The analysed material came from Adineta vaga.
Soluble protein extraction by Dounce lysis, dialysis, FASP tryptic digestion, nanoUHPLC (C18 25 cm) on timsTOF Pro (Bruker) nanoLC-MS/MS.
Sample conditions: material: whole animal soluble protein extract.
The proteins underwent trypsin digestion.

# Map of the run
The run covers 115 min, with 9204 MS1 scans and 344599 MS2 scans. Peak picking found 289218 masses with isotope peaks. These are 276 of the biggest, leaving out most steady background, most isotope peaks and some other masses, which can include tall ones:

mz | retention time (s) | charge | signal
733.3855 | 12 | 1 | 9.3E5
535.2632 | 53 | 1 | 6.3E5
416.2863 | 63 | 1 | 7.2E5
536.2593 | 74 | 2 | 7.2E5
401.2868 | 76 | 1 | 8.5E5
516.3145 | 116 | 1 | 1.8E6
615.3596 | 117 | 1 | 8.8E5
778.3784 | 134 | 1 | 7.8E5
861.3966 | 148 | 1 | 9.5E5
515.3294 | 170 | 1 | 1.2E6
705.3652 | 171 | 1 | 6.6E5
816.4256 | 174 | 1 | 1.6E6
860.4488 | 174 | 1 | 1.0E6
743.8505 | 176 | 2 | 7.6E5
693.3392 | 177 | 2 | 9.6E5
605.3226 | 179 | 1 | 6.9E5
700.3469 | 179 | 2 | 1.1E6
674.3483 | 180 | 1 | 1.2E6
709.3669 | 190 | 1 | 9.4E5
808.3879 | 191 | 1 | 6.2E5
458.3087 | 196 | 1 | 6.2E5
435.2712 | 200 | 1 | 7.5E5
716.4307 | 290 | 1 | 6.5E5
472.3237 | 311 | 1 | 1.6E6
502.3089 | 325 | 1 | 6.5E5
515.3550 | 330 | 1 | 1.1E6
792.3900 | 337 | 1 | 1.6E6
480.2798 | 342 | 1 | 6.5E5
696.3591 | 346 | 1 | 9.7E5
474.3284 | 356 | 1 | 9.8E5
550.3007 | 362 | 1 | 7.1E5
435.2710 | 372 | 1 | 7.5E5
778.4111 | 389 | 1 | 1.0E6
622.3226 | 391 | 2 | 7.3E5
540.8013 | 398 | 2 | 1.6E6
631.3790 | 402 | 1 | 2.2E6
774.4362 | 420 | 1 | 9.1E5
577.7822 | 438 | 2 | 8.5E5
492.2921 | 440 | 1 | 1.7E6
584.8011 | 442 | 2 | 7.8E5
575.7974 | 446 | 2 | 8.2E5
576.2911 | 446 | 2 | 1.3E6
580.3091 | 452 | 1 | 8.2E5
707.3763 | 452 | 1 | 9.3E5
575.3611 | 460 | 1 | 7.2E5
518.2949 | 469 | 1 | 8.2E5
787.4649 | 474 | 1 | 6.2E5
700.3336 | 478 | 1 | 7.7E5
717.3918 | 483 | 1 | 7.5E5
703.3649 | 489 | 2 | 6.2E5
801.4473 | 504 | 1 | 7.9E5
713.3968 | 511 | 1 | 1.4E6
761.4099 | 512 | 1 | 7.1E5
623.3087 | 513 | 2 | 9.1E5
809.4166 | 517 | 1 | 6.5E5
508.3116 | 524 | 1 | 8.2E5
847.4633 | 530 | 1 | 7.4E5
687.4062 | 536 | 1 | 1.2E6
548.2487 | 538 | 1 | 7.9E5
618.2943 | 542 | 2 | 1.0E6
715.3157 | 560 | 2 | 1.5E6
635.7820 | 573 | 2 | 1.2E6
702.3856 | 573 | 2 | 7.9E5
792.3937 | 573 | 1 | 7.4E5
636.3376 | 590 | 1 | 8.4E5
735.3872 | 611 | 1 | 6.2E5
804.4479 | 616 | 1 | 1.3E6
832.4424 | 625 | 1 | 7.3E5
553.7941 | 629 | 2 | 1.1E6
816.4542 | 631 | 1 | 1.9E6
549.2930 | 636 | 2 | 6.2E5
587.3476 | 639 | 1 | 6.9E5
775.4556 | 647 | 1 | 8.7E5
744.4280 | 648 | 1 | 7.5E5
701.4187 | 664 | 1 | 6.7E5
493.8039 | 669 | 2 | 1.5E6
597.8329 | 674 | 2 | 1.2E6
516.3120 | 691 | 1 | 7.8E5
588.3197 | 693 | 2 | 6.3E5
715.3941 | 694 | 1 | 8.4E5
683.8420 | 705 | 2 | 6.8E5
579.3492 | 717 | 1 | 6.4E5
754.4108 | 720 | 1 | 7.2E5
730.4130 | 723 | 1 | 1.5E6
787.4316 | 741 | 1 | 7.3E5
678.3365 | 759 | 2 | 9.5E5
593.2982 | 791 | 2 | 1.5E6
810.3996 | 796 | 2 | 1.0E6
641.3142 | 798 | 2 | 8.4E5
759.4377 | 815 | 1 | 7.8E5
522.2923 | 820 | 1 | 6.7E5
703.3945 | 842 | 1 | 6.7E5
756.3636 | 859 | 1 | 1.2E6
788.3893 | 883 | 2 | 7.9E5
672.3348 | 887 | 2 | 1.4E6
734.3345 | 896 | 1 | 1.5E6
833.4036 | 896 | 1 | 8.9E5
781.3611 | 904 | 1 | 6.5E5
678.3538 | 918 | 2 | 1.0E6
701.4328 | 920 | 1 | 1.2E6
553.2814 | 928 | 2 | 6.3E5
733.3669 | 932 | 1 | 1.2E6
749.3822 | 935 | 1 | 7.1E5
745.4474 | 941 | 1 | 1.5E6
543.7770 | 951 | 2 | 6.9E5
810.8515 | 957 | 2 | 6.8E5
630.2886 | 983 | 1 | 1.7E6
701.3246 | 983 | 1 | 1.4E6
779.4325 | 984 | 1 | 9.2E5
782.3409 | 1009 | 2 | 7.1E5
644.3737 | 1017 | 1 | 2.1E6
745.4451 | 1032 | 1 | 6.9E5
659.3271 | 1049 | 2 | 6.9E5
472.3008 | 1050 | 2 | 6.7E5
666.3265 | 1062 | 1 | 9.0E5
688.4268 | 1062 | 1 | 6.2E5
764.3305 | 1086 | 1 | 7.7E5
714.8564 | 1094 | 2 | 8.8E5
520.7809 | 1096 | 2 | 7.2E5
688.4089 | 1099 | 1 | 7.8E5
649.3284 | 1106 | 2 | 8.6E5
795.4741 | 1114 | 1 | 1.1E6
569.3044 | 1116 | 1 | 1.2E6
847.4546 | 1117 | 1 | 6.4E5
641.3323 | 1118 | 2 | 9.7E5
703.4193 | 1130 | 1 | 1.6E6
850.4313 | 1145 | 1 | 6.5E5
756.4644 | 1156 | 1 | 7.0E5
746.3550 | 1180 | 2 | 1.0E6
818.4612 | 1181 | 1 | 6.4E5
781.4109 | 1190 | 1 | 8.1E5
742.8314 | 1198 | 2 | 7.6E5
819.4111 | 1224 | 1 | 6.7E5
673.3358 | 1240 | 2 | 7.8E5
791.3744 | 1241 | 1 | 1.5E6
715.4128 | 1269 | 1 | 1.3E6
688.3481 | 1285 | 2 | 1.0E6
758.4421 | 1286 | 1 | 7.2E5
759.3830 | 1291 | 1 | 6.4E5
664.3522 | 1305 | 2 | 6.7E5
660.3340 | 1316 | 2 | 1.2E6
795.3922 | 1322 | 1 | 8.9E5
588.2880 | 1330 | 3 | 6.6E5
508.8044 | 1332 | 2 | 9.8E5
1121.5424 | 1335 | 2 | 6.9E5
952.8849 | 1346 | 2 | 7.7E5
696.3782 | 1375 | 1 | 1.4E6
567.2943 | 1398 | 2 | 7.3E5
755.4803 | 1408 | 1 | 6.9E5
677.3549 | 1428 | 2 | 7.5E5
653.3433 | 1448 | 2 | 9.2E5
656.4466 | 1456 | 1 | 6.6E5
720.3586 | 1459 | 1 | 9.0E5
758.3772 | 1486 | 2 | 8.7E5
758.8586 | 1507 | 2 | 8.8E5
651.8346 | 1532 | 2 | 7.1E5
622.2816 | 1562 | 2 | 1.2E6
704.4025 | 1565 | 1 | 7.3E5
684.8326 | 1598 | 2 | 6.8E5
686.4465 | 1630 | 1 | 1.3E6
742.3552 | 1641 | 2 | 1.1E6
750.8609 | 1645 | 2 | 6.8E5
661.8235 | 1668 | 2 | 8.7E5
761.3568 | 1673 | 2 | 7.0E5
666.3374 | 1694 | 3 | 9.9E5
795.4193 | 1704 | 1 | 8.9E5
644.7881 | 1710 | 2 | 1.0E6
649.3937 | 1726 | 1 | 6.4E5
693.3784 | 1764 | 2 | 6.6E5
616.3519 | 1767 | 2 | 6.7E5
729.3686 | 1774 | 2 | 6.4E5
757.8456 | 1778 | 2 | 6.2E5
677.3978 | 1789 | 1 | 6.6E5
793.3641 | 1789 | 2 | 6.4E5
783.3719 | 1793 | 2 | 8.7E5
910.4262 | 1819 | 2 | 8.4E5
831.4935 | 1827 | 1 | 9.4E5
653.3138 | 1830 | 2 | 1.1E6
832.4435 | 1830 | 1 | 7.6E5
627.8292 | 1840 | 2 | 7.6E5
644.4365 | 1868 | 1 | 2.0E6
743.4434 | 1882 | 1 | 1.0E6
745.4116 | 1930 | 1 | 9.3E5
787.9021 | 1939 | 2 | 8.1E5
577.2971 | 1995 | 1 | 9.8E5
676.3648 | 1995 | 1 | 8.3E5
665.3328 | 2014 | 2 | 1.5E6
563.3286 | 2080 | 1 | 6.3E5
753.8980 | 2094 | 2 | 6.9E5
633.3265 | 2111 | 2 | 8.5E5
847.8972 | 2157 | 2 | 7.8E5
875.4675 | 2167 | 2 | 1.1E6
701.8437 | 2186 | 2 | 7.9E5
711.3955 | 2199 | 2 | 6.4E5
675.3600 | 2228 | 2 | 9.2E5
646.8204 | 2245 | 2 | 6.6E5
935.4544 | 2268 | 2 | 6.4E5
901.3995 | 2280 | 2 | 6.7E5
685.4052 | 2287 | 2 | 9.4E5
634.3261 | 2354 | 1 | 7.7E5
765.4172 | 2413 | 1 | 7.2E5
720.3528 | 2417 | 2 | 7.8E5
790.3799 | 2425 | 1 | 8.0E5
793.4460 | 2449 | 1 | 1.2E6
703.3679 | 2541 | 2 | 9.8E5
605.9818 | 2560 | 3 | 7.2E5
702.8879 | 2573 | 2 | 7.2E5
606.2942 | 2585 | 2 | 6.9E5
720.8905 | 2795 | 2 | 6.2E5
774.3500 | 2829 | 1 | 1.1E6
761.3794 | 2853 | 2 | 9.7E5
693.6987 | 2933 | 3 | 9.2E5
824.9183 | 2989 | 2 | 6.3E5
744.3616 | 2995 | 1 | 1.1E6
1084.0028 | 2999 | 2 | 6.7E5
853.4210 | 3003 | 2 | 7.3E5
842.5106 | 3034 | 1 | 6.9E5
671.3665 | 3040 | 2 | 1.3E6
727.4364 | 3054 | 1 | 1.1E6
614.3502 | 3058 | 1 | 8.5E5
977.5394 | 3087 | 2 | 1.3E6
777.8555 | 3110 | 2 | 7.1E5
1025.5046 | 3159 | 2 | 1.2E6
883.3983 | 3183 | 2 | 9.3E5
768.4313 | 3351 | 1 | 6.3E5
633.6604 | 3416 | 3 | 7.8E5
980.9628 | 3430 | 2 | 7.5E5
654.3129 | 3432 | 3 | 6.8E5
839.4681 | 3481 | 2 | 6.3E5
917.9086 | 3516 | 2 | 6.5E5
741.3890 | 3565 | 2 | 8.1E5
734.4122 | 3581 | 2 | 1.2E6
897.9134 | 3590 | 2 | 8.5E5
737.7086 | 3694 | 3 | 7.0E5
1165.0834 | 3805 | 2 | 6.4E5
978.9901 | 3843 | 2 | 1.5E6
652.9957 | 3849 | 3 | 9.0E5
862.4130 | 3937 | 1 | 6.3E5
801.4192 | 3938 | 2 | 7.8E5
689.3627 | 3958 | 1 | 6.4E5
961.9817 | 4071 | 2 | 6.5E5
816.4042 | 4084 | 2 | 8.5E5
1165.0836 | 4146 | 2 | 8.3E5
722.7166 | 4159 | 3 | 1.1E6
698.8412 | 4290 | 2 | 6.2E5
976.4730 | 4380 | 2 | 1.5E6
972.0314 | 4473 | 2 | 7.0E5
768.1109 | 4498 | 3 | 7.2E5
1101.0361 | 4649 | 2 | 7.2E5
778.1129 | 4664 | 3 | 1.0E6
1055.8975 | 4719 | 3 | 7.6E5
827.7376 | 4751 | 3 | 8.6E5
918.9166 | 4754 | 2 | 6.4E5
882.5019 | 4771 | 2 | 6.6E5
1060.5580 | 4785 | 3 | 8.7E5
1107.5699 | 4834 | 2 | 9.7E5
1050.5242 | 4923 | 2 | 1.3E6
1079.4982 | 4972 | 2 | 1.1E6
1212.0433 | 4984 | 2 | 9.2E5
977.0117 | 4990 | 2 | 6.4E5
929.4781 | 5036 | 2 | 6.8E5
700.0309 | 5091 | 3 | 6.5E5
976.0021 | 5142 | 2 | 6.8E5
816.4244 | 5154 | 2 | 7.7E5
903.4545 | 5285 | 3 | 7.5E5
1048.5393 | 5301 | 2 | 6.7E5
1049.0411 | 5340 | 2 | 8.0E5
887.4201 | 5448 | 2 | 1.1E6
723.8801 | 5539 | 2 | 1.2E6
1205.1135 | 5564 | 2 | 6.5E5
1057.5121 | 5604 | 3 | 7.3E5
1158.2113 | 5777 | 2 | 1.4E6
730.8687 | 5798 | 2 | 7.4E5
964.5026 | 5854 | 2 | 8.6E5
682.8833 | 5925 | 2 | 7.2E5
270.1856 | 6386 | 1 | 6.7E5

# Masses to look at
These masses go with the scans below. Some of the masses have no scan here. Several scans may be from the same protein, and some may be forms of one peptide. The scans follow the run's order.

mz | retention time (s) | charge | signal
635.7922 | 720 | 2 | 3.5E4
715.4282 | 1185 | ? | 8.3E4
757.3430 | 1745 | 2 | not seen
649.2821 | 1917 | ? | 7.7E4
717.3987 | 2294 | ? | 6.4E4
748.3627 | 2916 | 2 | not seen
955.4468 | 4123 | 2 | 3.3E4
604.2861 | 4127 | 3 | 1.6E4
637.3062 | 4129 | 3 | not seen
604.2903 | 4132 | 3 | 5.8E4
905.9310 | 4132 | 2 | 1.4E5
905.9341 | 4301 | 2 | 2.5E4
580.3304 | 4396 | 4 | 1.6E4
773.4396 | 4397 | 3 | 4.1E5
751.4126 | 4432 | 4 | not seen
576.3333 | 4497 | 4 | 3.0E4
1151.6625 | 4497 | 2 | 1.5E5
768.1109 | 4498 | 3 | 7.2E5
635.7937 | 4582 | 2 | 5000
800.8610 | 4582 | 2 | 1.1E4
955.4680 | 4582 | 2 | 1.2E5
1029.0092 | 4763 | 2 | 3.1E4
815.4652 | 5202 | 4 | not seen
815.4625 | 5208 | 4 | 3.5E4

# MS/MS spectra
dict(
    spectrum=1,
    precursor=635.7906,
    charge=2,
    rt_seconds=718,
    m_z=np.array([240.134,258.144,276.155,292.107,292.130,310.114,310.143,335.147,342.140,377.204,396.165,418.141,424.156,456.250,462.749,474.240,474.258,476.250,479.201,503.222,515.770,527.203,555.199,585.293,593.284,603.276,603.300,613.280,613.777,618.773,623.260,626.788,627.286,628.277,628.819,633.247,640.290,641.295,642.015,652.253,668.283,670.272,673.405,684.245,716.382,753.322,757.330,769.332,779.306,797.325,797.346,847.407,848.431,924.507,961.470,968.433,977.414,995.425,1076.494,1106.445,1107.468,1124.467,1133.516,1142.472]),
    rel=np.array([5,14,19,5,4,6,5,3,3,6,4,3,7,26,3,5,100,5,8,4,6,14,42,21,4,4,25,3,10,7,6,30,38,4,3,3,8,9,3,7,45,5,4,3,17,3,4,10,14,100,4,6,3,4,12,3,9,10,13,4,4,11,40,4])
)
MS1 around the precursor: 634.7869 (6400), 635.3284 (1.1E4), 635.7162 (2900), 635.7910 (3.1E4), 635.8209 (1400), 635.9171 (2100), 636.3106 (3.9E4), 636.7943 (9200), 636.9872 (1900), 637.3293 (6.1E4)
Peptide call: HGDNMIEPTEK
Conf.: confident
Alternatives: none in contention
Source protein: Elongation factor 1-alpha (EDS130_LOCUS36439, A0A815LK59, Adineta ricciae)
Peak labels: 276.155 (y2) | 377.204 (y3) | 474.258 (y4) | 603.300 (y5) | 716.382 (y6) | 961.470 (y8) | 1076.494 (y9) | 1133.516 (y10) | 310.114 (b3) | 424.156 (b4) | 555.199 (b5) | 668.283 (b6) | 797.325 (b7) | 995.425 (b9) | 1124.467 (b10) | 258.144 (y2-H2O) | 456.250 (y4-H2O) | 585.293 (y5-H2O) | 292.107 (b3-H2O) | 977.414 (b9-H2O) | 396.165 (a4) | 527.203 (a5) | 640.290 (a6) | 769.332 (a7) | 626.788 (p-H2O++) | 418.141 (internal-GDNM) | 627.286 (p-H2O++ isotope)

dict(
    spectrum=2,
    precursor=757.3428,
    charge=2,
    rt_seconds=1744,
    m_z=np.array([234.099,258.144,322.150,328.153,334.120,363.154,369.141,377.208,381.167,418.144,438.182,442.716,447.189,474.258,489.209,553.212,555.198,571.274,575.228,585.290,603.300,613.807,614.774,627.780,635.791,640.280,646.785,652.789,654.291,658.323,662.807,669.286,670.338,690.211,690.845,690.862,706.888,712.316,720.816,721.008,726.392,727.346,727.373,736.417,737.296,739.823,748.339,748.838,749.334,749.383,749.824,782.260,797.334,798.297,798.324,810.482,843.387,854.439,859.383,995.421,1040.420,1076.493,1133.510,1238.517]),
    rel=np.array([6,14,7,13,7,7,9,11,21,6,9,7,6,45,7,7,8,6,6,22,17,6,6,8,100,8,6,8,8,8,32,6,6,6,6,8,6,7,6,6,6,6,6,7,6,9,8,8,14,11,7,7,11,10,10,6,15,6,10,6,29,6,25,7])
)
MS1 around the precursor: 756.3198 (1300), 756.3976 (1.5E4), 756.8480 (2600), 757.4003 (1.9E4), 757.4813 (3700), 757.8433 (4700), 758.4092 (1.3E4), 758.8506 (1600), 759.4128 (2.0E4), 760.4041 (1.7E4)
Compared with scan 1, this peptide measures about 243.10 Da heavier. Shared peaks include scan 1's y3, y4, y5, y9 and y10. Moved by the same mass: scan 1's b3 to 553.212 (b5 here), b5 to 798.297 (b7 here), b7 to 1040.420 (b9 here), b9 to 1238.517 (b11 here).
Peptide call: GWHGDNMIEPTEK
Conf.: confident
Alternatives: none in contention
Source protein: Elongation factor 1-alpha (EDS130_LOCUS36439, A0A815LK59, Adineta ricciae)
Peak labels: 377.208 (y3) | 474.258 (y4) | 603.300 (y5) | 1076.493 (y9) | 1133.510 (y10) | 635.791 (y11++) | 381.167 (b3) | 438.182 (b4) | 553.212 (b5) | 798.297 (b7) | 1040.420 (b9) | 1238.517 (b11) | 258.144 (y2-H2O) | 585.290 (y5-H2O) | 363.154 (b3-H2O) | 447.189 (b8-H2O++) | 748.339 (p-H2O++) | 748.838 (p-NH3++) | 749.334 (p-NH3++ isotope)

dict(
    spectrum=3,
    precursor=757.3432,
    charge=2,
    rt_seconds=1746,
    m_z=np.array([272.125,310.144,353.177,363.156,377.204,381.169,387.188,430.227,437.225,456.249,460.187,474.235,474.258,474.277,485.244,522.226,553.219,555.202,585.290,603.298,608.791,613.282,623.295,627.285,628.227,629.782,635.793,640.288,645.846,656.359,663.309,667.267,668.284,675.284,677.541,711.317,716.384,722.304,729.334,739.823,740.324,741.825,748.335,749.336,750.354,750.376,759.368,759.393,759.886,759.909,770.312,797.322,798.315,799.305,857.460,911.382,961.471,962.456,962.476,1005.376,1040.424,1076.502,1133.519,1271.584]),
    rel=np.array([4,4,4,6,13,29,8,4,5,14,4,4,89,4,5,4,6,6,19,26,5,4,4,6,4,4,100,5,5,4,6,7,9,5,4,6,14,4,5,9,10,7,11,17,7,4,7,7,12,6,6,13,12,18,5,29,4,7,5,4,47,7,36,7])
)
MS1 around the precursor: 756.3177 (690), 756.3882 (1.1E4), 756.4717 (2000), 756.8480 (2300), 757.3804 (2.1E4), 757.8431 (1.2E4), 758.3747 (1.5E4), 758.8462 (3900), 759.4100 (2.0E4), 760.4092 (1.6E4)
Same precursor as scan 2 and at about the same time. Recurring here: scan 2's b5, b9, y3, y4, y5, y9, y10 and y11++.
Peptide call: GWHGDNMIEPTEK
Conf.: confident
Alternatives: none in contention
Source protein: Elongation factor 1-alpha (EDS130_LOCUS36439, A0A815LK59, Adineta ricciae)
Peak labels: 377.204 (y3) | 474.258 (y4) | 603.298 (y5) | 716.384 (y6) | 961.471 (y8) | 1076.502 (y9) | 1133.519 (y10) | 635.793 (y11++) | 381.169 (b3) | 553.219 (b5) | 667.267 (b6) | 911.382 (b8) | 1040.424 (b9) | 456.249 (y4-H2O) | 585.290 (y5-H2O) | 627.285 (y11-NH3++) | 363.156 (b3-H2O) | 675.284 (b12-H2O++) | 353.177 (a3) | 748.335 (p-H2O++) | 962.476 (y8 isotope)

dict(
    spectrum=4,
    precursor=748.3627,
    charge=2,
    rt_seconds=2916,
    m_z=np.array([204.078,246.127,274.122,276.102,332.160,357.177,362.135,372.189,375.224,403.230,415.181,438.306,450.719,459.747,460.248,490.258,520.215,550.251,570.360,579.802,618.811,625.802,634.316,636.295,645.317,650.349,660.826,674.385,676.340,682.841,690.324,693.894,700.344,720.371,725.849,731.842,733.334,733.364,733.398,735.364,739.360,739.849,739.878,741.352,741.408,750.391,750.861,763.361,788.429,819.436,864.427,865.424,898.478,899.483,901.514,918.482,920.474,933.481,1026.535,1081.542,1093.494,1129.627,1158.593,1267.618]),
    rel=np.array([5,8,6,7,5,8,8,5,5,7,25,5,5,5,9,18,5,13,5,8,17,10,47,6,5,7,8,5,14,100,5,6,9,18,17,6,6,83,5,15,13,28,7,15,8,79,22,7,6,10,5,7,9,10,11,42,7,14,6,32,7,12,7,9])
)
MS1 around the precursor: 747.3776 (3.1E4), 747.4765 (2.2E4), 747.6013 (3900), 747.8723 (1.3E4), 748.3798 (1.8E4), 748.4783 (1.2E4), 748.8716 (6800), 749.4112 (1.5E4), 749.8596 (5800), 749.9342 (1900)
Peptide call: MPWYK[Carbamidomethyl]GWSVER
Conf.: fairly confident
Alternatives: none in contention
Source protein: Elongation factor 1-alpha (EDS130_LOCUS36439, A0A815LK59, Adineta ricciae)
Peak labels: 403.230 (y3) | 490.258 (y4) | 676.340 (y5) | 733.364 (y6) | 918.482 (y7) | 459.747 (y7++) | 1081.542 (y8) | 1267.618 (y9) | 634.316 (y9++) | 682.841 (y10++) | 415.181 (b3) | 763.361 (b5) | 1093.494 (b8) | 625.802 (y9-NH3++) | 735.364 (a5) | 739.360 (p-H2O++) | 739.849 (p-NH3++)

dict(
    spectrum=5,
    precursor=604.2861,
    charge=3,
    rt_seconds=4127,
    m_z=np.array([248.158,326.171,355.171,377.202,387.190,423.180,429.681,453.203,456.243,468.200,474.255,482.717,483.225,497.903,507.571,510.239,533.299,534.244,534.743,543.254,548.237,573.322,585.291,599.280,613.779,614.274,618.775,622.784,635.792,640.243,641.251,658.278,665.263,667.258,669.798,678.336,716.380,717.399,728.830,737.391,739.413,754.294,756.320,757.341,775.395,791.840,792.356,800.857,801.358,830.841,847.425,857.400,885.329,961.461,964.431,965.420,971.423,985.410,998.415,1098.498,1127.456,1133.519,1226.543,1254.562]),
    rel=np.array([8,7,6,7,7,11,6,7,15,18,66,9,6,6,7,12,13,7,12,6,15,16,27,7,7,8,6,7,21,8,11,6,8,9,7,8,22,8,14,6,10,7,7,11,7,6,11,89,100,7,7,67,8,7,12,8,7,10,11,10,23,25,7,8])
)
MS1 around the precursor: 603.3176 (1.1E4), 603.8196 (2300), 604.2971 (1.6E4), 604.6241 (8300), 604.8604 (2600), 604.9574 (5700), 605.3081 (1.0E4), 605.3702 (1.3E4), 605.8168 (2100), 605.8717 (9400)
Against scan 3, this peptide measures about 297.16 Da heavier. Recurring here: scan 3's y3, y4, y6, y8, y10 and y11++. Shifted by that mass: that scan's b3 to 678.336 (b6 here), b6 to 964.431 (b9 here).
Peptide call: PISGWHGDNMIEPTEK
Conf.: confident
Alternatives: none in contention
Source protein: Elongation factor 1-alpha (EDS130_LOCUS36439, A0A815LK59, Adineta ricciae)
Peak labels: 377.202 (y3) | 474.255 (y4) | 716.380 (y6) | 847.425 (y7) | 961.461 (y8) | 1133.519 (y10) | 635.792 (y11++) | 728.830 (y12++) | 757.341 (y13++) | 800.857 (y14++) | 534.244 (y14+++) | 857.400 (y15++) | 678.336 (b6) | 964.431 (b9) | 482.717 (b9++) | 548.237 (b10++) | 456.243 (y4-H2O) | 585.291 (y5-H2O) | 468.200 (internal-SGWH) | 801.358 (y14++ isotope)

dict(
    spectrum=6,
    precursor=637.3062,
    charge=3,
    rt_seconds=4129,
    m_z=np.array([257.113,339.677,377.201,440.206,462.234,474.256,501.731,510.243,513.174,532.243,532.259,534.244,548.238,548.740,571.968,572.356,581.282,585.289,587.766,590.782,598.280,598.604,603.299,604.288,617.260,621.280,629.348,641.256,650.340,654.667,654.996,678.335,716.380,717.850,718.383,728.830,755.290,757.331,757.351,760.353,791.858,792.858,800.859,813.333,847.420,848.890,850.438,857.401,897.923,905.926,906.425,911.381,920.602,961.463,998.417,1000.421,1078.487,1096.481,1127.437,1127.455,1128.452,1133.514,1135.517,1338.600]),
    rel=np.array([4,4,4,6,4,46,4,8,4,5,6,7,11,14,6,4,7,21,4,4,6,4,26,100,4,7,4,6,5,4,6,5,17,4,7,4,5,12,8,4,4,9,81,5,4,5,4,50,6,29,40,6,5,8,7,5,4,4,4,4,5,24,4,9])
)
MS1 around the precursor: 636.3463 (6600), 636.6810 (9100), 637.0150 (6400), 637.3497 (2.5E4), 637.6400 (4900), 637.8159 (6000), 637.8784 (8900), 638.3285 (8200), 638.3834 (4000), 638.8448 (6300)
Against scan 5, the neutral mass is about 99.06 Da heavier. Recurring here: that scan's y7, y8, y10, y12++, y13++, y14++, y14+++ and y15++. Moved by the same mass, divided by the ion's charge: scan 5's b9++ to 532.259 (b10++ here).
Peptide call: VPISGWHGDNMIEPTEK
Conf.: confident
Alternatives: none in contention
Source protein: Elongation factor 1-alpha (EDS130_LOCUS36439, A0A815LK59, Adineta ricciae)
Peak labels: 377.201 (y3) | 474.256 (y4) | 603.299 (y5) | 716.380 (y6) | 847.420 (y7) | 961.463 (y8) | 1133.514 (y10) | 728.830 (y12++) | 757.331 (y13++) | 800.859 (y14++) | 534.244 (y14+++) | 857.401 (y15++) | 905.926 (y16++) | 604.288 (y16+++) | 532.259 (b10++) | 585.289 (y5-H2O) | 791.858 (y14-H2O++) | 848.890 (y15-NH3++) | 678.335 (internal-PISGWH) | 906.425 (y16++ isotope)

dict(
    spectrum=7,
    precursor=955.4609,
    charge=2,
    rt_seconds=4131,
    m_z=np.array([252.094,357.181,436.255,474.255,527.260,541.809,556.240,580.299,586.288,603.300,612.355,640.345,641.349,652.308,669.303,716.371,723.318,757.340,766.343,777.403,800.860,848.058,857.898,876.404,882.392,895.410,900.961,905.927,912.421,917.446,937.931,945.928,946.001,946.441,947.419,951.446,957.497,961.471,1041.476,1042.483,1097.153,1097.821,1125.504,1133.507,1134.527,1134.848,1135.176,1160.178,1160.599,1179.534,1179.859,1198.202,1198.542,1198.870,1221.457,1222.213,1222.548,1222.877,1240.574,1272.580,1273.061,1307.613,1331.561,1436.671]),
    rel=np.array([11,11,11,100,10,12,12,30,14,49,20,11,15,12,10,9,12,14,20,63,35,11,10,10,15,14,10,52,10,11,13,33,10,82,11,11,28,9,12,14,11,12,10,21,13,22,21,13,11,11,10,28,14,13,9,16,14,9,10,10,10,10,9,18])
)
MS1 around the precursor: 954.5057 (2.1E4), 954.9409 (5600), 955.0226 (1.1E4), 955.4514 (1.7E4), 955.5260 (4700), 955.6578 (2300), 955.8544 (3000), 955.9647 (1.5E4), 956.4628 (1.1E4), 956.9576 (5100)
The same neutral mass as scan 6, at another charge and at about the same time. The peaks in common include that scan's y4, y5, y6, y8, y10, y13++, y14++ and y16++.
Peptide call: VPISGWHGDNMIEPTEK
Conf.: confident
Alternatives: none in contention
Source protein: Elongation factor 1-alpha (EDS130_LOCUS36439, A0A815LK59, Adineta ricciae)
Peak labels: 474.255 (y4) | 603.300 (y5) | 716.371 (y6) | 961.471 (y8) | 1133.507 (y10) | 757.340 (y13++) | 800.860 (y14++) | 905.927 (y16++) | 640.345 (b6) | 777.403 (b7) | 1307.613 (b12) | 1436.671 (b13) | 882.392 (b16++) | 436.255 (b5-H2O) | 946.441 (p-H2O++)

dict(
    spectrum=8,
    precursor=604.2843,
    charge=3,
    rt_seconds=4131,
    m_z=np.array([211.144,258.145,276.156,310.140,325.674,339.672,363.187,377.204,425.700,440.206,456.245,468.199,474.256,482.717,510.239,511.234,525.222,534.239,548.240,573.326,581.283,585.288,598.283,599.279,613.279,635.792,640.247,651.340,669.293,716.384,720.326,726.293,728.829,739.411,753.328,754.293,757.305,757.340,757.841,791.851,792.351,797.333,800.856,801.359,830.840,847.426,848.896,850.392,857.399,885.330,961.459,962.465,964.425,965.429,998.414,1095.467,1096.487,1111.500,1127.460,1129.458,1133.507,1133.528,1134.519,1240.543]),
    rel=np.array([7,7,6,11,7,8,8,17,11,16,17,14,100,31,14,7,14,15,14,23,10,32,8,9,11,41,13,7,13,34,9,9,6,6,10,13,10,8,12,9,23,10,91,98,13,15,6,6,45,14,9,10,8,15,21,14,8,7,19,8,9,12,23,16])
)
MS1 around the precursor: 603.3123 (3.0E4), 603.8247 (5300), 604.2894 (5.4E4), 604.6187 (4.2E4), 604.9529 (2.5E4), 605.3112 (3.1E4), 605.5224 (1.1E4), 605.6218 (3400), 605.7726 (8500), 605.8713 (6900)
Same precursor as scan 5 and at about the same time. Shared peaks include that scan's y8, y10, y11++, y12++, y13++, y14++, y14+++ and y15++.
Peptide call: PISGWHGDNMIEPTEK
Conf.: confident
Alternatives: none in contention
Source protein: Elongation factor 1-alpha (EDS130_LOCUS36439, A0A815LK59, Adineta ricciae)
Peak labels: 276.156 (y2) | 377.204 (y3) | 474.256 (y4) | 716.384 (y6) | 847.426 (y7) | 961.459 (y8) | 1133.507 (y10) | 635.792 (y11++) | 728.829 (y12++) | 757.340 (y13++) | 800.856 (y14++) | 534.239 (y14+++) | 857.399 (y15++) | 211.144 (b2) | 339.672 (b6++) | 850.392 (b8) | 425.700 (b8++) | 964.425 (b9) | 482.717 (b9++) | 1095.467 (b10) | 548.240 (b10++) | 669.293 (b12++) | 258.145 (y2-H2O) | 456.245 (y4-H2O) | 585.288 (y5-H2O) | 720.326 (y12-NH3++) | 791.851 (y14-H2O++) | 792.351 (y14-NH3++) | 848.896 (y15-NH3++) | 598.283 (p-H2O+++) | 468.199 (internal-SGWH) | 757.841 (y13++ isotope) | 801.359 (y14++ isotope) | 962.465 (y8 isotope)

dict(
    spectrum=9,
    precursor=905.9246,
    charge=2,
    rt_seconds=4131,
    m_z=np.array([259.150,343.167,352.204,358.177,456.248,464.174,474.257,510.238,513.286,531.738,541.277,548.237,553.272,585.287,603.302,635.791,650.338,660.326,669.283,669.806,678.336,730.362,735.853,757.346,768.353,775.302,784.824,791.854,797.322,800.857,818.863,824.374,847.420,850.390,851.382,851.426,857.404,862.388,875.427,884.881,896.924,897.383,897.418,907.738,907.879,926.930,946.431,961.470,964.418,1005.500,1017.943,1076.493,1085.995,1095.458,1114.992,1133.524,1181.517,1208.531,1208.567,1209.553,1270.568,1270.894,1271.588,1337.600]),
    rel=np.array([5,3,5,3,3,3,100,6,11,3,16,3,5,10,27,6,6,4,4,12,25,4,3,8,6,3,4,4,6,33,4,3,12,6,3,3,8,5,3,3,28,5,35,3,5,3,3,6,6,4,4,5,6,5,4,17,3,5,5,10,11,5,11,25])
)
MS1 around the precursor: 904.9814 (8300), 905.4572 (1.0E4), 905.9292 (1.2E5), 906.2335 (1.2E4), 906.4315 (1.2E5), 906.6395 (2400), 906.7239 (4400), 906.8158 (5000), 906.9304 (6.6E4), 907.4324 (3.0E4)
Same neutral mass as scan 5, at another charge and at about the same time. Recurring here: that scan's y4, y7, y8, y10, y11++, y13++, y14++ and y15++.
Peptide call: PISGWHGDNMIEPTEK
Conf.: confident
Alternatives: none in contention
Source protein: Elongation factor 1-alpha (EDS130_LOCUS36439, A0A815LK59, Adineta ricciae)
Peak labels: 474.257 (y4) | 603.302 (y5) | 847.420 (y7) | 961.470 (y8) | 1076.493 (y9) | 1133.524 (y10) | 1270.568 (y11) | 635.791 (y11++) | 757.346 (y13++) | 800.857 (y14++) | 857.404 (y15++) | 541.277 (b5) | 678.336 (b6) | 850.390 (b8) | 964.418 (b9) | 1095.458 (b10) | 548.237 (b10++) | 1208.567 (b11) | 1337.600 (b12) | 768.353 (b14++) | 456.248 (y4-H2O) | 585.287 (y5-H2O) | 791.854 (y14-H2O++) | 660.326 (b6-H2O) | 946.431 (b9-H2O) | 824.374 (b15-NH3++) | 513.286 (a5) | 650.338 (a6) | 896.924 (p-H2O++) | 897.418 (p-NH3++)

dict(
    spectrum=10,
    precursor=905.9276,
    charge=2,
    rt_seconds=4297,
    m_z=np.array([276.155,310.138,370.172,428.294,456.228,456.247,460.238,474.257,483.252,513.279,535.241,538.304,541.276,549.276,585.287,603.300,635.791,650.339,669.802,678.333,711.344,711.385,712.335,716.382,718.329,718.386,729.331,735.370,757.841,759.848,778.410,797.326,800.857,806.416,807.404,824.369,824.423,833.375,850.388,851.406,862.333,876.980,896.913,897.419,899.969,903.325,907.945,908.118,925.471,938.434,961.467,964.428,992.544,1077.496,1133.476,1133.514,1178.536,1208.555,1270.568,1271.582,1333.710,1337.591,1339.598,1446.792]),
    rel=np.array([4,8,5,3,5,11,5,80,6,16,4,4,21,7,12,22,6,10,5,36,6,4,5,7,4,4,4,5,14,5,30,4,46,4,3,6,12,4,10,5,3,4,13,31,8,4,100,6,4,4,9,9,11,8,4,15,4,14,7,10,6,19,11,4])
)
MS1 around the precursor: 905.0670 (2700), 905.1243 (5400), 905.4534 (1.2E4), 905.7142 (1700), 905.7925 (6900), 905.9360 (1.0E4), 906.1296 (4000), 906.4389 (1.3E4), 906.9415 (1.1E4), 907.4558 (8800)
Same neutral mass as scan 5, in a different charge state, but 3 min later. Shared peaks include that scan's b6, b9, y4, y6, y8, y10, y11++ and y14++.
Peptide call: PISGWHGDNMIEPTEK
Conf.: confident
Alternatives: none in contention
Source protein: Elongation factor 1-alpha (EDS130_LOCUS36439, A0A815LK59, Adineta ricciae)
Peak labels: 276.155 (y2) | 474.257 (y4) | 603.300 (y5) | 716.382 (y6) | 961.467 (y8) | 1133.514 (y10) | 1270.568 (y11) | 635.791 (y11++) | 800.857 (y14++) | 541.276 (b5) | 678.333 (b6) | 850.388 (b8) | 964.428 (b9) | 1208.555 (b11) | 1337.591 (b12) | 456.247 (y4-H2O) | 585.287 (y5-H2O) | 759.848 (b14-NH3++) | 824.369 (b15-NH3++) | 513.279 (a5) | 650.339 (a6) | 896.913 (p-H2O++) | 897.419 (p-NH3++) | 1271.582 (y11 isotope)

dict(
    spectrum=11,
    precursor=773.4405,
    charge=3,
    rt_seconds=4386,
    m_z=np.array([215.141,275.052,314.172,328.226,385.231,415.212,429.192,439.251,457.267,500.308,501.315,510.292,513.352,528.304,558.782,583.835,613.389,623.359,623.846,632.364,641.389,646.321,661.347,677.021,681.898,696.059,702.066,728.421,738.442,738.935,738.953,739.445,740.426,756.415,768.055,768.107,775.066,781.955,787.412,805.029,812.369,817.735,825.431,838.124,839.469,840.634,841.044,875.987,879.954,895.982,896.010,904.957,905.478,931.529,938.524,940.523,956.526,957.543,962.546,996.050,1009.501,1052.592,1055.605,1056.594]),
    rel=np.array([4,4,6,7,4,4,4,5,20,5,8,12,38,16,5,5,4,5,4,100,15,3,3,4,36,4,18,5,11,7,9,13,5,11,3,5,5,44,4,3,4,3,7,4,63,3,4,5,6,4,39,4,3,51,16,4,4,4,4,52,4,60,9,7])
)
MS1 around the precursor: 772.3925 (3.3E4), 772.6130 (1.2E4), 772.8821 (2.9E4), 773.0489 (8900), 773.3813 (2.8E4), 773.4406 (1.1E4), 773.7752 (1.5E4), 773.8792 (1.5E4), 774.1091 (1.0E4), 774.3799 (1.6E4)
Peptide call: no confident match

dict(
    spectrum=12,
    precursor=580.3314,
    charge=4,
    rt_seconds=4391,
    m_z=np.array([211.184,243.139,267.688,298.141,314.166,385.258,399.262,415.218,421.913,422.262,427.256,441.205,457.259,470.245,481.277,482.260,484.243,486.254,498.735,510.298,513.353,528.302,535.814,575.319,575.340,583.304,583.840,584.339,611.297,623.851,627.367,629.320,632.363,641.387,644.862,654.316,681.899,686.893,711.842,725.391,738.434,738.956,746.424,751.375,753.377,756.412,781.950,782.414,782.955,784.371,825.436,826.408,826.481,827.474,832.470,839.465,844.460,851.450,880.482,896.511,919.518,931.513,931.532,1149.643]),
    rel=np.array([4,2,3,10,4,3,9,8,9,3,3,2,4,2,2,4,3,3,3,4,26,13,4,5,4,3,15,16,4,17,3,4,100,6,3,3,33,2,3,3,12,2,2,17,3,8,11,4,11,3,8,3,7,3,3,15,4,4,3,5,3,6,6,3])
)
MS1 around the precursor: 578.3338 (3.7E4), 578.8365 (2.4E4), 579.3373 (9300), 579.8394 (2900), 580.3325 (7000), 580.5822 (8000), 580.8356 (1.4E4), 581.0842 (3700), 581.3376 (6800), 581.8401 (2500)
Peptide call: no peptide assigned

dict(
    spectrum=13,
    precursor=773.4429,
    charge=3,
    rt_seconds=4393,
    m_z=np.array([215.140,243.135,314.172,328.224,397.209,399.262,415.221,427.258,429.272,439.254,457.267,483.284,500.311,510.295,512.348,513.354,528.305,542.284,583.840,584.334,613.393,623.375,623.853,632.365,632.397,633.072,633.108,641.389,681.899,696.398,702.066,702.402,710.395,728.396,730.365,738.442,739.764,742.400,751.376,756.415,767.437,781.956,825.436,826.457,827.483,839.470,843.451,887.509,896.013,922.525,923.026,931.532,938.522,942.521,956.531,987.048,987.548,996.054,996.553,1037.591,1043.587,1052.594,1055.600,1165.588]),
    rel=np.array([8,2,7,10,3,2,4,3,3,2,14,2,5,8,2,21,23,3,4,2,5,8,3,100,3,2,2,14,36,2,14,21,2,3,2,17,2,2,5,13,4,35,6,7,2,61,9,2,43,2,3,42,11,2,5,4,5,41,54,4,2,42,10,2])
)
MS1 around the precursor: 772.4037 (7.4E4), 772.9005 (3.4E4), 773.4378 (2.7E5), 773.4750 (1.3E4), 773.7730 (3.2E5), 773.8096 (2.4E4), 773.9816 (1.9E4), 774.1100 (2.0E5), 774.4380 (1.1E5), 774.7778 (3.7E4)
Peptide call: no peptide assigned

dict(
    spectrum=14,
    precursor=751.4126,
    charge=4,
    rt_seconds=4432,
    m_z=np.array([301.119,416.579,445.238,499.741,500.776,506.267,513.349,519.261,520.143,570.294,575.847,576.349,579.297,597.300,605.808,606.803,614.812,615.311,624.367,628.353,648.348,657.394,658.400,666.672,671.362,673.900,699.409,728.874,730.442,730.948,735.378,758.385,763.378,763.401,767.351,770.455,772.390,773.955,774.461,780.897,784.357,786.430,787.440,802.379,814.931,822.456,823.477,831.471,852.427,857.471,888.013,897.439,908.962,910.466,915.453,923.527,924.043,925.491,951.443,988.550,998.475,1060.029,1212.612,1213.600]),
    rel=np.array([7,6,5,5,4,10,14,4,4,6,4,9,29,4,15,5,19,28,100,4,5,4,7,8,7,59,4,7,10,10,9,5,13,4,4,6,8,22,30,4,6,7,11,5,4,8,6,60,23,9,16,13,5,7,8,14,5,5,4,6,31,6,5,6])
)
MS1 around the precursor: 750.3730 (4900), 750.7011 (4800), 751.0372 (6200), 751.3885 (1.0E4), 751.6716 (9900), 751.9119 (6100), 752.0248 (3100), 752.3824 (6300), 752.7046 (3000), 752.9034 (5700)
Peptide call: EGNASGK[Carbamidomethyl]TLLEALDAVIPPSRPTDKPLR
Conf.: doubtful
Alternatives: none in contention
Source protein: Elongation factor 1-alpha (EDS130_LOCUS36439, A0A815LK59, Adineta ricciae), if the peptide is right
Peak labels: 513.349 (y4) | 773.955 (y14++) | 831.471 (y15++) | 888.013 (y16++) | 923.527 (y17++) | 301.119 (b3) | 802.379 (b8) | 915.453 (b9) | 579.297 (b11++) | 614.812 (b12++) | 671.362 (b13++) | 728.874 (b14++) | 822.456 (y15-H2O++) | 784.357 (b8-H2O) | 897.439 (b9-H2O) | 506.267 (b10-NH3++) | 570.294 (b11-H2O++) | 605.808 (b12-H2O++) | 910.466 (b18-NH3++) | 615.311 (b12++ isotope) | 774.461 (y14++ isotope)

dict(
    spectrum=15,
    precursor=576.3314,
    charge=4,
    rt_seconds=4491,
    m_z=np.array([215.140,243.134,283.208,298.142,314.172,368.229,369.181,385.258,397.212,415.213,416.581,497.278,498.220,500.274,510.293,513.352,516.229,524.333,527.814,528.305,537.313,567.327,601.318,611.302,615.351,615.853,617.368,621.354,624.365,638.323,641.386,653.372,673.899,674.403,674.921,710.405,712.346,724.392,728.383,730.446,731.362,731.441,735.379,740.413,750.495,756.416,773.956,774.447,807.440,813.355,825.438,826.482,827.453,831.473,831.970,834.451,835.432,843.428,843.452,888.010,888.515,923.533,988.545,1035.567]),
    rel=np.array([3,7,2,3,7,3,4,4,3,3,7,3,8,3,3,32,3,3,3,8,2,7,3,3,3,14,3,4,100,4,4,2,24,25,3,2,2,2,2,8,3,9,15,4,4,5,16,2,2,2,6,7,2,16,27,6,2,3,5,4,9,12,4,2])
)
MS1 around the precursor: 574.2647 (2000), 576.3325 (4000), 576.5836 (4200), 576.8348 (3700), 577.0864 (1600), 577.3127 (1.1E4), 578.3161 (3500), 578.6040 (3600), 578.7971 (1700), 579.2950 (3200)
Peptide call: TLLEALDAVIPPSRPTDKPLR
Conf.: fairly confident
Alternatives: none in contention
Source protein: Elongation factor 1-alpha (EDS130_LOCUS36439, A0A815LK59, Adineta ricciae)
Peak labels: 385.258 (y3) | 513.352 (y4) | 826.482 (y7) | 773.956 (y14++) | 831.473 (y15++) | 888.010 (y16++) | 923.533 (y17++) | 215.140 (b2) | 528.305 (b5) | 641.386 (b6) | 756.416 (b7) | 827.453 (b8) | 368.229 (y3-NH3) | 510.293 (b5-H2O) | 314.172 (internal-LEA) | 831.970 (y15++ isotope) | 888.515 (y16++ isotope)

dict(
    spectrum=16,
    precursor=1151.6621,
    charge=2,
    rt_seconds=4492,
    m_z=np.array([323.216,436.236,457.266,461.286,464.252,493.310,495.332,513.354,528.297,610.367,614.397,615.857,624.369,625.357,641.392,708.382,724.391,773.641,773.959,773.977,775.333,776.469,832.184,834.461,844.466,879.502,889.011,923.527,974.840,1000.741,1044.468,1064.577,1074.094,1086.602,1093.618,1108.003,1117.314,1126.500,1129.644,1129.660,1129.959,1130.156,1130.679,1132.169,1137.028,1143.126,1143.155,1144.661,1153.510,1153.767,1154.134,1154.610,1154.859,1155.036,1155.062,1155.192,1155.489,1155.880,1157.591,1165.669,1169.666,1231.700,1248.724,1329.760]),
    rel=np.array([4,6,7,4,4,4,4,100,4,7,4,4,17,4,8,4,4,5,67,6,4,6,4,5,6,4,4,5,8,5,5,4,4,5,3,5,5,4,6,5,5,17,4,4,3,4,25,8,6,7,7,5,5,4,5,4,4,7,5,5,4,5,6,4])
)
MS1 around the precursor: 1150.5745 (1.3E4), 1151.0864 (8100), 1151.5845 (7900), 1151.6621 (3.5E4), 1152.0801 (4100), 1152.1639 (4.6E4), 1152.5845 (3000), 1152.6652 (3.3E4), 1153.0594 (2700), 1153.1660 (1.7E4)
The same neutral mass as scan 15, at another charge and at about the same time. The peaks in common include that scan's b5, b6, y4, y14++ and y17++.
Peptide call: TLLEALDAVIPPSRPTDKPLR
Conf.: fairly confident
Alternatives: none in contention
Source protein: Elongation factor 1-alpha (EDS130_LOCUS36439, A0A815LK59, Adineta ricciae)
Peak labels: 513.354 (y4) | 773.959 (y14++) | 923.527 (y17++) | 457.266 (b4) | 528.297 (b5) | 641.392 (b6) | 610.367 (y5-H2O) | 879.502 (y16-NH3++) | 1143.155 (p-NH3++)

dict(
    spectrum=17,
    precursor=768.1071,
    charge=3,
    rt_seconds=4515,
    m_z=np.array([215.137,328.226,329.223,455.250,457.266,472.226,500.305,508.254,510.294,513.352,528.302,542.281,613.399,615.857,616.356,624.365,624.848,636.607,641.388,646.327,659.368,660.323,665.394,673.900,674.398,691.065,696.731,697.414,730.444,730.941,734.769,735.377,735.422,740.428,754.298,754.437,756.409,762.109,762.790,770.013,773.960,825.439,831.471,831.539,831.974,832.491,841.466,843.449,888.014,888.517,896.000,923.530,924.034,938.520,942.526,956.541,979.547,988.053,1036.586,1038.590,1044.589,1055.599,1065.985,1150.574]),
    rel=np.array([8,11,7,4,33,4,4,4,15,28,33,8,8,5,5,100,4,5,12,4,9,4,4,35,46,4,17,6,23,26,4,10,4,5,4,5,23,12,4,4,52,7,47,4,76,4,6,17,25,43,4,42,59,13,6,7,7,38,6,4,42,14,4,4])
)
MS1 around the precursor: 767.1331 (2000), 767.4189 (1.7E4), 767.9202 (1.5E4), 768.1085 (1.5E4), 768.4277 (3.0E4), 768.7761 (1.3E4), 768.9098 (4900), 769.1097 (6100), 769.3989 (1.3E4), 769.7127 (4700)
Same neutral mass as scan 15, in a different charge state and at about the same time. The peaks in common include scan 15's b5, b6, b7, y4, y14++, y15++, y16++ and y17++.
Peptide call: TLLEALDAVIPPSRPTDKPLR
Conf.: fairly confident
Alternatives: none in contention
Source protein: Elongation factor 1-alpha (EDS130_LOCUS36439, A0A815LK59, Adineta ricciae)
Peak labels: 513.352 (y4) | 773.960 (y14++) | 831.471 (y15++) | 888.014 (y16++) | 923.530 (y17++) | 988.053 (y18++) | 1044.589 (y19++) | 696.731 (y19+++) | 215.137 (b2) | 328.226 (b3) | 457.266 (b4) | 528.302 (b5) | 641.388 (b6) | 756.409 (b7) | 979.547 (y18-NH3++) | 510.294 (b5-H2O) | 1055.599 (b20-H2O++) | 500.305 (a5) | 762.109 (p-H2O+++) | 831.974 (y15++ isotope) | 888.517 (y16++ isotope) | 924.034 (y17++ isotope)

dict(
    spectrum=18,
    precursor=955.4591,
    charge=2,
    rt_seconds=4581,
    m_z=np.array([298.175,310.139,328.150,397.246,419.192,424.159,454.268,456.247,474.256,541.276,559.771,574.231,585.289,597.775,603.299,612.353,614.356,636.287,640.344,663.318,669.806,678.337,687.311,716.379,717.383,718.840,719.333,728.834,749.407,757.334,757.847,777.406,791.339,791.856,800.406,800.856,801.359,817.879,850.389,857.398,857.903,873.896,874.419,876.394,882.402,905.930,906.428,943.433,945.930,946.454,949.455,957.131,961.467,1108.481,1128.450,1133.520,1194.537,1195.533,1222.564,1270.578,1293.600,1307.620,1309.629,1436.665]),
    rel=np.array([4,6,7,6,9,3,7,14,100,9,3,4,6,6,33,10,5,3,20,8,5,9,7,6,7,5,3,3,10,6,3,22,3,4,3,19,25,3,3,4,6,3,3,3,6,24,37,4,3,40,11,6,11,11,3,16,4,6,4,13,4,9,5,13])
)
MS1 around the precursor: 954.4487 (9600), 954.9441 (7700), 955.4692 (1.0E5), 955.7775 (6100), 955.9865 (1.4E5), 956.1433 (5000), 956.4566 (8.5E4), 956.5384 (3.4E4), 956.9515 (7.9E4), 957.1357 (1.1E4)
The same precursor as scan 7, but 8 min later. Shared peaks include that scan's y4, y5, y6, y8, y10, y13++, y14++ and y16++.
Peptide call: VPISGWHGDNMIEPTEK
Conf.: confident
Alternatives: none in contention
Source protein: Elongation factor 1-alpha (EDS130_LOCUS36439, A0A815LK59, Adineta ricciae)
Peak labels: 474.256 (y4) | 603.299 (y5) | 716.379 (y6) | 961.467 (y8) | 1133.520 (y10) | 1270.578 (y11) | 728.834 (y12++) | 757.334 (y13++) | 800.856 (y14++) | 857.398 (y15++) | 905.930 (y16++) | 397.246 (b4) | 454.268 (b5) | 640.344 (b6) | 777.406 (b7) | 949.455 (b9) | 1194.537 (b11) | 597.775 (b11++) | 1307.620 (b12) | 1436.665 (b13) | 718.840 (b13++) | 817.879 (b15++) | 882.402 (b16++) | 456.247 (y4-H2O) | 585.289 (y5-H2O) | 791.856 (y14-H2O++) | 873.896 (b16-NH3++) | 612.353 (a6) | 749.407 (a7) | 946.454 (p-H2O++) | 298.175 (internal-PIS) | 310.139 (internal-EPT-H2O) | 328.150 (internal-EPT) | 424.159 (internal-HGDN) | 541.276 (internal-PISGW) | 678.337 (internal-PISGWH) | 801.359 (y14++ isotope) | 857.903 (y15++ isotope) | 906.428 (y16++ isotope) | 1195.533 (b11 isotope)

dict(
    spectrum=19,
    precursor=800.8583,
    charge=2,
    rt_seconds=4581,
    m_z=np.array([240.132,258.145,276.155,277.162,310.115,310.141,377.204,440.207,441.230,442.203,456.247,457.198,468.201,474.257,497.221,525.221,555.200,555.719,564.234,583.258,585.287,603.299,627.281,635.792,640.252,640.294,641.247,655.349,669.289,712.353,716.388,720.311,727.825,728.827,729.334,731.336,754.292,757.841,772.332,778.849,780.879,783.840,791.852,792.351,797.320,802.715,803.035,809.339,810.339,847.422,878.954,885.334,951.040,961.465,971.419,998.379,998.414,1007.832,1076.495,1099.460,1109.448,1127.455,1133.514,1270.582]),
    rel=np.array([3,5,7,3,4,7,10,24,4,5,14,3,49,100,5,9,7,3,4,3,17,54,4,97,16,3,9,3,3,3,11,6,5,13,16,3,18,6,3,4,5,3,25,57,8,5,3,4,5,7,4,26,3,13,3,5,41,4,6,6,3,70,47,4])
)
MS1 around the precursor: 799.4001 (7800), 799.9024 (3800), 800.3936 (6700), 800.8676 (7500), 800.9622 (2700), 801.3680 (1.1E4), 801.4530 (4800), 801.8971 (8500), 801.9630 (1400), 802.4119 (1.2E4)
Compared with scan 3, this peptide measures about 87.03 Da heavier. Shared peaks include scan 3's y3, y4, y5, y6, y8, y9, y10 and y11++. Moved by the same mass: that scan's b3 to 468.201 (b4 here), b5 to 640.252 (b6 here), b6 to 754.292 (b7 here), b8 to 998.414 (b9 here), b9 to 1127.455 (b10 here).
Peptide call: SGWHGDNMIEPTEK
Conf.: confident
Alternatives: none in contention
Source protein: Elongation factor 1-alpha (EDS130_LOCUS36439, A0A815LK59, Adineta ricciae)
Peak labels: 276.155 (y2) | 377.204 (y3) | 474.257 (y4) | 603.299 (y5) | 716.388 (y6) | 847.422 (y7) | 961.465 (y8) | 1076.495 (y9) | 1133.514 (y10) | 1270.582 (y11) | 635.792 (y11++) | 728.827 (y12++) | 468.201 (b4) | 525.221 (b5) | 640.252 (b6) | 754.292 (b7) | 885.334 (b8) | 998.414 (b9) | 1127.455 (b10) | 564.234 (b10++) | 258.145 (y2-H2O) | 456.247 (y4-H2O) | 585.287 (y5-H2O) | 627.281 (y11-NH3++) | 720.311 (y12-NH3++) | 1109.448 (b10-H2O) | 555.719 (b10-NH3++) | 440.207 (a4) | 1099.460 (a10) | 791.852 (p-H2O++) | 792.351 (p-NH3++) | 310.115 (internal-HGD) | 729.334 (y12++ isotope)

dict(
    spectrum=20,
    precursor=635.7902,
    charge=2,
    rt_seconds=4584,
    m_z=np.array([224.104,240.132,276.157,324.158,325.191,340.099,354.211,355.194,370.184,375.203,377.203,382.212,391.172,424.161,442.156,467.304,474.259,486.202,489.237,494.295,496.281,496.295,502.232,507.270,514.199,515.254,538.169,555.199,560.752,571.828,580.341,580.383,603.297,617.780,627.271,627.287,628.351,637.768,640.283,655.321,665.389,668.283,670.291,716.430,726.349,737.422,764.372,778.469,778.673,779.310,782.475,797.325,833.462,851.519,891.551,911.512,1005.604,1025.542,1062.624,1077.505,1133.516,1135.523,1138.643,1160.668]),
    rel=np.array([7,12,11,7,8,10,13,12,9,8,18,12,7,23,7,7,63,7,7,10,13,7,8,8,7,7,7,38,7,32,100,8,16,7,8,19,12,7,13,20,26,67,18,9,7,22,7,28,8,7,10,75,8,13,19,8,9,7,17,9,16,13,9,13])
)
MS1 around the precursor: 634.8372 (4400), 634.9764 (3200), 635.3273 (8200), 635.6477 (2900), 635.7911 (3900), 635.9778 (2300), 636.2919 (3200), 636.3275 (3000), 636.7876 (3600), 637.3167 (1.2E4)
The same precursor as scan 1, but 64 min later. Recurring here: that scan's b5, b6, b7, y2, y3, y4, y5 and y10.
Peptide call: HGDNMIEPTEK
Conf.: confident
Alternatives: none in contention
Source protein: Elongation factor 1-alpha (EDS130_LOCUS36439, A0A815LK59, Adineta ricciae)
Peak labels: 276.157 (y2) | 377.203 (y3) | 474.259 (y4) | 603.297 (y5) | 1133.516 (y10) | 424.161 (b4) | 555.199 (b5) | 668.283 (b6) | 797.325 (b7) | 538.169 (b5-NH3) | 779.310 (b7-H2O) | 627.271 (p-NH3++)

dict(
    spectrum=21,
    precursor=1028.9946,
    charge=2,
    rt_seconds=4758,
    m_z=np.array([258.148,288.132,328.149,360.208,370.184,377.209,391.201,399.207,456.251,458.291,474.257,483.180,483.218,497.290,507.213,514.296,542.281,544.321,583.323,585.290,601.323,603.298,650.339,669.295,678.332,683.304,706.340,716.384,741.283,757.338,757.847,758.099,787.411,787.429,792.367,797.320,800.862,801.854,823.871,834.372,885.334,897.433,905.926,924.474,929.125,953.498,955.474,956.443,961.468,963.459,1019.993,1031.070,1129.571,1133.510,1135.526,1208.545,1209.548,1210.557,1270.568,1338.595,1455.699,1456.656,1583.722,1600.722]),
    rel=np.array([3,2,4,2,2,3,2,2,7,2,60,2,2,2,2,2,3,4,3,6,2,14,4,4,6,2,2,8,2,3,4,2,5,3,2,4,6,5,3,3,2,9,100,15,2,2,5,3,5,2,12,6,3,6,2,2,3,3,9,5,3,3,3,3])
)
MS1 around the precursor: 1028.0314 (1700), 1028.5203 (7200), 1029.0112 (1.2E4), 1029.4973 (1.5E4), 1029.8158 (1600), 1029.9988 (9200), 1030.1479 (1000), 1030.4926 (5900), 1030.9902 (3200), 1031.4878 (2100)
Against scan 7, this peptide measures about 147.07 Da heavier. The peaks in common include that scan's y4, y5, y6, y8, y10, y13++, y14++ and y16++. Moved by the same mass: scan 7's b6 to 787.411 (b7 here), b7 to 924.474 (b8 here), b13 to 1583.722 (b14 here).
Peptide call: FVPISGWHGDNMIEPTEK
Conf.: confident
Alternatives: none in contention
Source protein: Elongation factor 1-alpha (EDS130_LOCUS36439, A0A815LK59, Adineta ricciae)
Peak labels: 377.209 (y3) | 474.257 (y4) | 603.298 (y5) | 716.384 (y6) | 961.468 (y8) | 1133.510 (y10) | 1270.568 (y11) | 1456.656 (y12) | 757.338 (y13++) | 1600.722 (y14) | 800.862 (y14++) | 905.926 (y16++) | 955.474 (y17++) | 544.321 (b5) | 601.323 (b6) | 787.411 (b7) | 924.474 (b8) | 1210.557 (b11) | 1583.722 (b14) | 792.367 (b14++) | 258.148 (y2-H2O) | 456.251 (y4-H2O) | 585.290 (y5-H2O) | 583.323 (b6-H2O) | 1019.993 (p-H2O++) | 328.149 (internal-EPT) | 678.332 (internal-PISGWH) | 757.847 (y13++ isotope)

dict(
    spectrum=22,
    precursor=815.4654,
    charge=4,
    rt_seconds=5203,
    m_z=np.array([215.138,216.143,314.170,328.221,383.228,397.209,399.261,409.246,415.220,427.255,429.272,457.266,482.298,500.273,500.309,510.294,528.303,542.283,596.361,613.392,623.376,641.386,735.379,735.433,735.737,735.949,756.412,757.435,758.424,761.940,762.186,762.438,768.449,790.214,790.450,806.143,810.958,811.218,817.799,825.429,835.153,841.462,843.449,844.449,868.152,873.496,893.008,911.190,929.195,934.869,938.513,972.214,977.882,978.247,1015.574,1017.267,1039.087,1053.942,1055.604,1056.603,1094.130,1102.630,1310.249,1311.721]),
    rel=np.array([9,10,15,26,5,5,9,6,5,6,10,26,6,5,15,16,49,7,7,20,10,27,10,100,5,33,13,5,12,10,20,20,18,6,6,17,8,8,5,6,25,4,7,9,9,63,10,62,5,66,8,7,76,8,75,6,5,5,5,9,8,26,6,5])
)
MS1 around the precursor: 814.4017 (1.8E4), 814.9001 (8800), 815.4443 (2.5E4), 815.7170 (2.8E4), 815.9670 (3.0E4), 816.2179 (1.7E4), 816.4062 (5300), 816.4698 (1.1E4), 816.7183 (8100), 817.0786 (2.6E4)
Relative to scan 16, the neutral mass is about 956.52 Da heavier. Recurring here: that scan's b4, b5 and b6.
Peptide call: TLLEALDAVIPPSRPTDKPLRLPLQDVYK
Conf.: fairly confident
Alternatives: none in contention
Source protein: Elongation factor 1-alpha (EDS130_LOCUS36439, A0A815LK59, Adineta ricciae)
Peak labels: 409.246 (y3) | 835.153 (y22+++) | 873.496 (y23+++) | 911.190 (y24+++) | 934.869 (y25+++) | 977.882 (y26+++) | 1015.574 (y27+++) | 761.940 (y27++++) | 215.138 (b2) | 328.221 (b3) | 457.266 (b4) | 528.303 (b5) | 641.386 (b6) | 756.412 (b7) | 844.449 (y7-H2O) | 510.294 (b5-H2O) | 623.376 (b6-H2O) | 1055.604 (b20-H2O++) | 429.272 (a4) | 500.309 (a5) | 613.392 (a6) | 810.958 (p-H2O++++) | 811.218 (p-NH3++++) | 314.170 (internal-LEA) | 427.255 (internal-LLEA) | 762.186 (y27++++ isotope) | 762.438 (y27++++ 2nd isotope)

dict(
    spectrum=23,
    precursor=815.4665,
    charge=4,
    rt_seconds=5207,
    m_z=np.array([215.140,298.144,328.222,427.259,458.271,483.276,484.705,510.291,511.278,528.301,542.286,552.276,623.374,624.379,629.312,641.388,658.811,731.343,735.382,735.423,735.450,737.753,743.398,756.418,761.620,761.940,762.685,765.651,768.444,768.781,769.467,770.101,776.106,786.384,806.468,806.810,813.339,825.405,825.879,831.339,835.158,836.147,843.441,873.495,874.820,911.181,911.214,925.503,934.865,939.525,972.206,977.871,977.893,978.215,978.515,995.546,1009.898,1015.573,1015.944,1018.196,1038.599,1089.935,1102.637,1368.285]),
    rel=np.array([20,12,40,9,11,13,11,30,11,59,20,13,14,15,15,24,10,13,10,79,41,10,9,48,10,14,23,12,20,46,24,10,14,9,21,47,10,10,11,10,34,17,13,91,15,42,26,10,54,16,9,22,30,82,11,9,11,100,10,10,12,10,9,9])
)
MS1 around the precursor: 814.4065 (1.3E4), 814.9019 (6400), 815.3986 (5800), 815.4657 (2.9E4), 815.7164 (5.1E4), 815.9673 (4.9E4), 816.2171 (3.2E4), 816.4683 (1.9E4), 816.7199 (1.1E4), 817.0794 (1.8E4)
The same precursor as scan 22 and at about the same time. The peaks in common include that scan's b6, b7, y22+++, y23+++, y24+++, y25+++, y26+++ and y27+++.
Peptide call: TLLEALDAVIPPSRPTDKPLRLPLQDVYK
Conf.: fairly confident
Alternatives: none in contention
Source protein: Elongation factor 1-alpha (EDS130_LOCUS36439, A0A815LK59, Adineta ricciae)
Peak labels: 735.450 (y12++) | 835.158 (y22+++) | 873.495 (y23+++) | 911.181 (y24+++) | 934.865 (y25+++) | 977.871 (y26+++) | 1015.573 (y27+++) | 215.140 (b2) | 328.222 (b3) | 528.301 (b5) | 641.388 (b6) | 756.418 (b7) | 1368.285 (b25++) | 510.291 (b5-H2O) | 623.374 (b6-H2O)

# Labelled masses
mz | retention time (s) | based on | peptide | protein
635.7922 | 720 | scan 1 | HGDNMIEPTEK | Elongation factor 1-alpha (A0A815LK59)
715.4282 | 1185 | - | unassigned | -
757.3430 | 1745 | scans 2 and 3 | GWHGDNMIEPTEK | Elongation factor 1-alpha (A0A815LK59)
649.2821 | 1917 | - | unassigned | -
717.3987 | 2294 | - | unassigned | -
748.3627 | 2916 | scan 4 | MPWYK[Carbamidomethyl]GWSVER | Elongation factor 1-alpha (A0A815LK59)
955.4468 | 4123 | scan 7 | VPISGWHGDNMIEPTEK | Elongation factor 1-alpha (A0A815LK59)
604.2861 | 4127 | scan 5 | PISGWHGDNMIEPTEK | Elongation factor 1-alpha (A0A815LK59)
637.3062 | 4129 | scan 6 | VPISGWHGDNMIEPTEK | Elongation factor 1-alpha (A0A815LK59)
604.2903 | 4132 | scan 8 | PISGWHGDNMIEPTEK | Elongation factor 1-alpha (A0A815LK59)
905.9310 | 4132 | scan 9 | PISGWHGDNMIEPTEK | Elongation factor 1-alpha (A0A815LK59)
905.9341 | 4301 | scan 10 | PISGWHGDNMIEPTEK | Elongation factor 1-alpha (A0A815LK59)
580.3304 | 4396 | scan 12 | unassigned | -
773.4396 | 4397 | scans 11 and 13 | unassigned | -
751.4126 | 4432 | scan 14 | EGNASGK[Carbamidomethyl]TLLEALDAVIPPSRPTDKPLR (only a guess) | Elongation factor 1-alpha (A0A815LK59), if the peptide is right
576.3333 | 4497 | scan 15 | TLLEALDAVIPPSRPTDKPLR | Elongation factor 1-alpha (A0A815LK59)
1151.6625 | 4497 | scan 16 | TLLEALDAVIPPSRPTDKPLR | Elongation factor 1-alpha (A0A815LK59)
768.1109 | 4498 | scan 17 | TLLEALDAVIPPSRPTDKPLR | Elongation factor 1-alpha (A0A815LK59)
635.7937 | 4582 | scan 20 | HGDNMIEPTEK | Elongation factor 1-alpha (A0A815LK59)
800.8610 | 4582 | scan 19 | SGWHGDNMIEPTEK | Elongation factor 1-alpha (A0A815LK59)
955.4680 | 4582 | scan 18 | VPISGWHGDNMIEPTEK | Elongation factor 1-alpha (A0A815LK59)
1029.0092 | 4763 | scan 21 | FVPISGWHGDNMIEPTEK | Elongation factor 1-alpha (A0A815LK59)
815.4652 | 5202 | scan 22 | TLLEALDAVIPPSRPTDKPLRLPLQDVYK | Elongation factor 1-alpha (A0A815LK59)
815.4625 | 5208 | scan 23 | TLLEALDAVIPPSRPTDKPLRLPLQDVYK | Elongation factor 1-alpha (A0A815LK59)

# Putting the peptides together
- Scans 1, 2, 3, 4, 5, 6, 7, 8, 9, 10, 15, 16, 17, 18, 19, 20, 21, 22 and 23: 9 peptides of Elongation factor 1-alpha (EDS130_LOCUS36439, A0A815LK59, Adineta ricciae). These scans cover residues 190-218 and 227-255 of its 464 residues. Scan 14 may belong here too.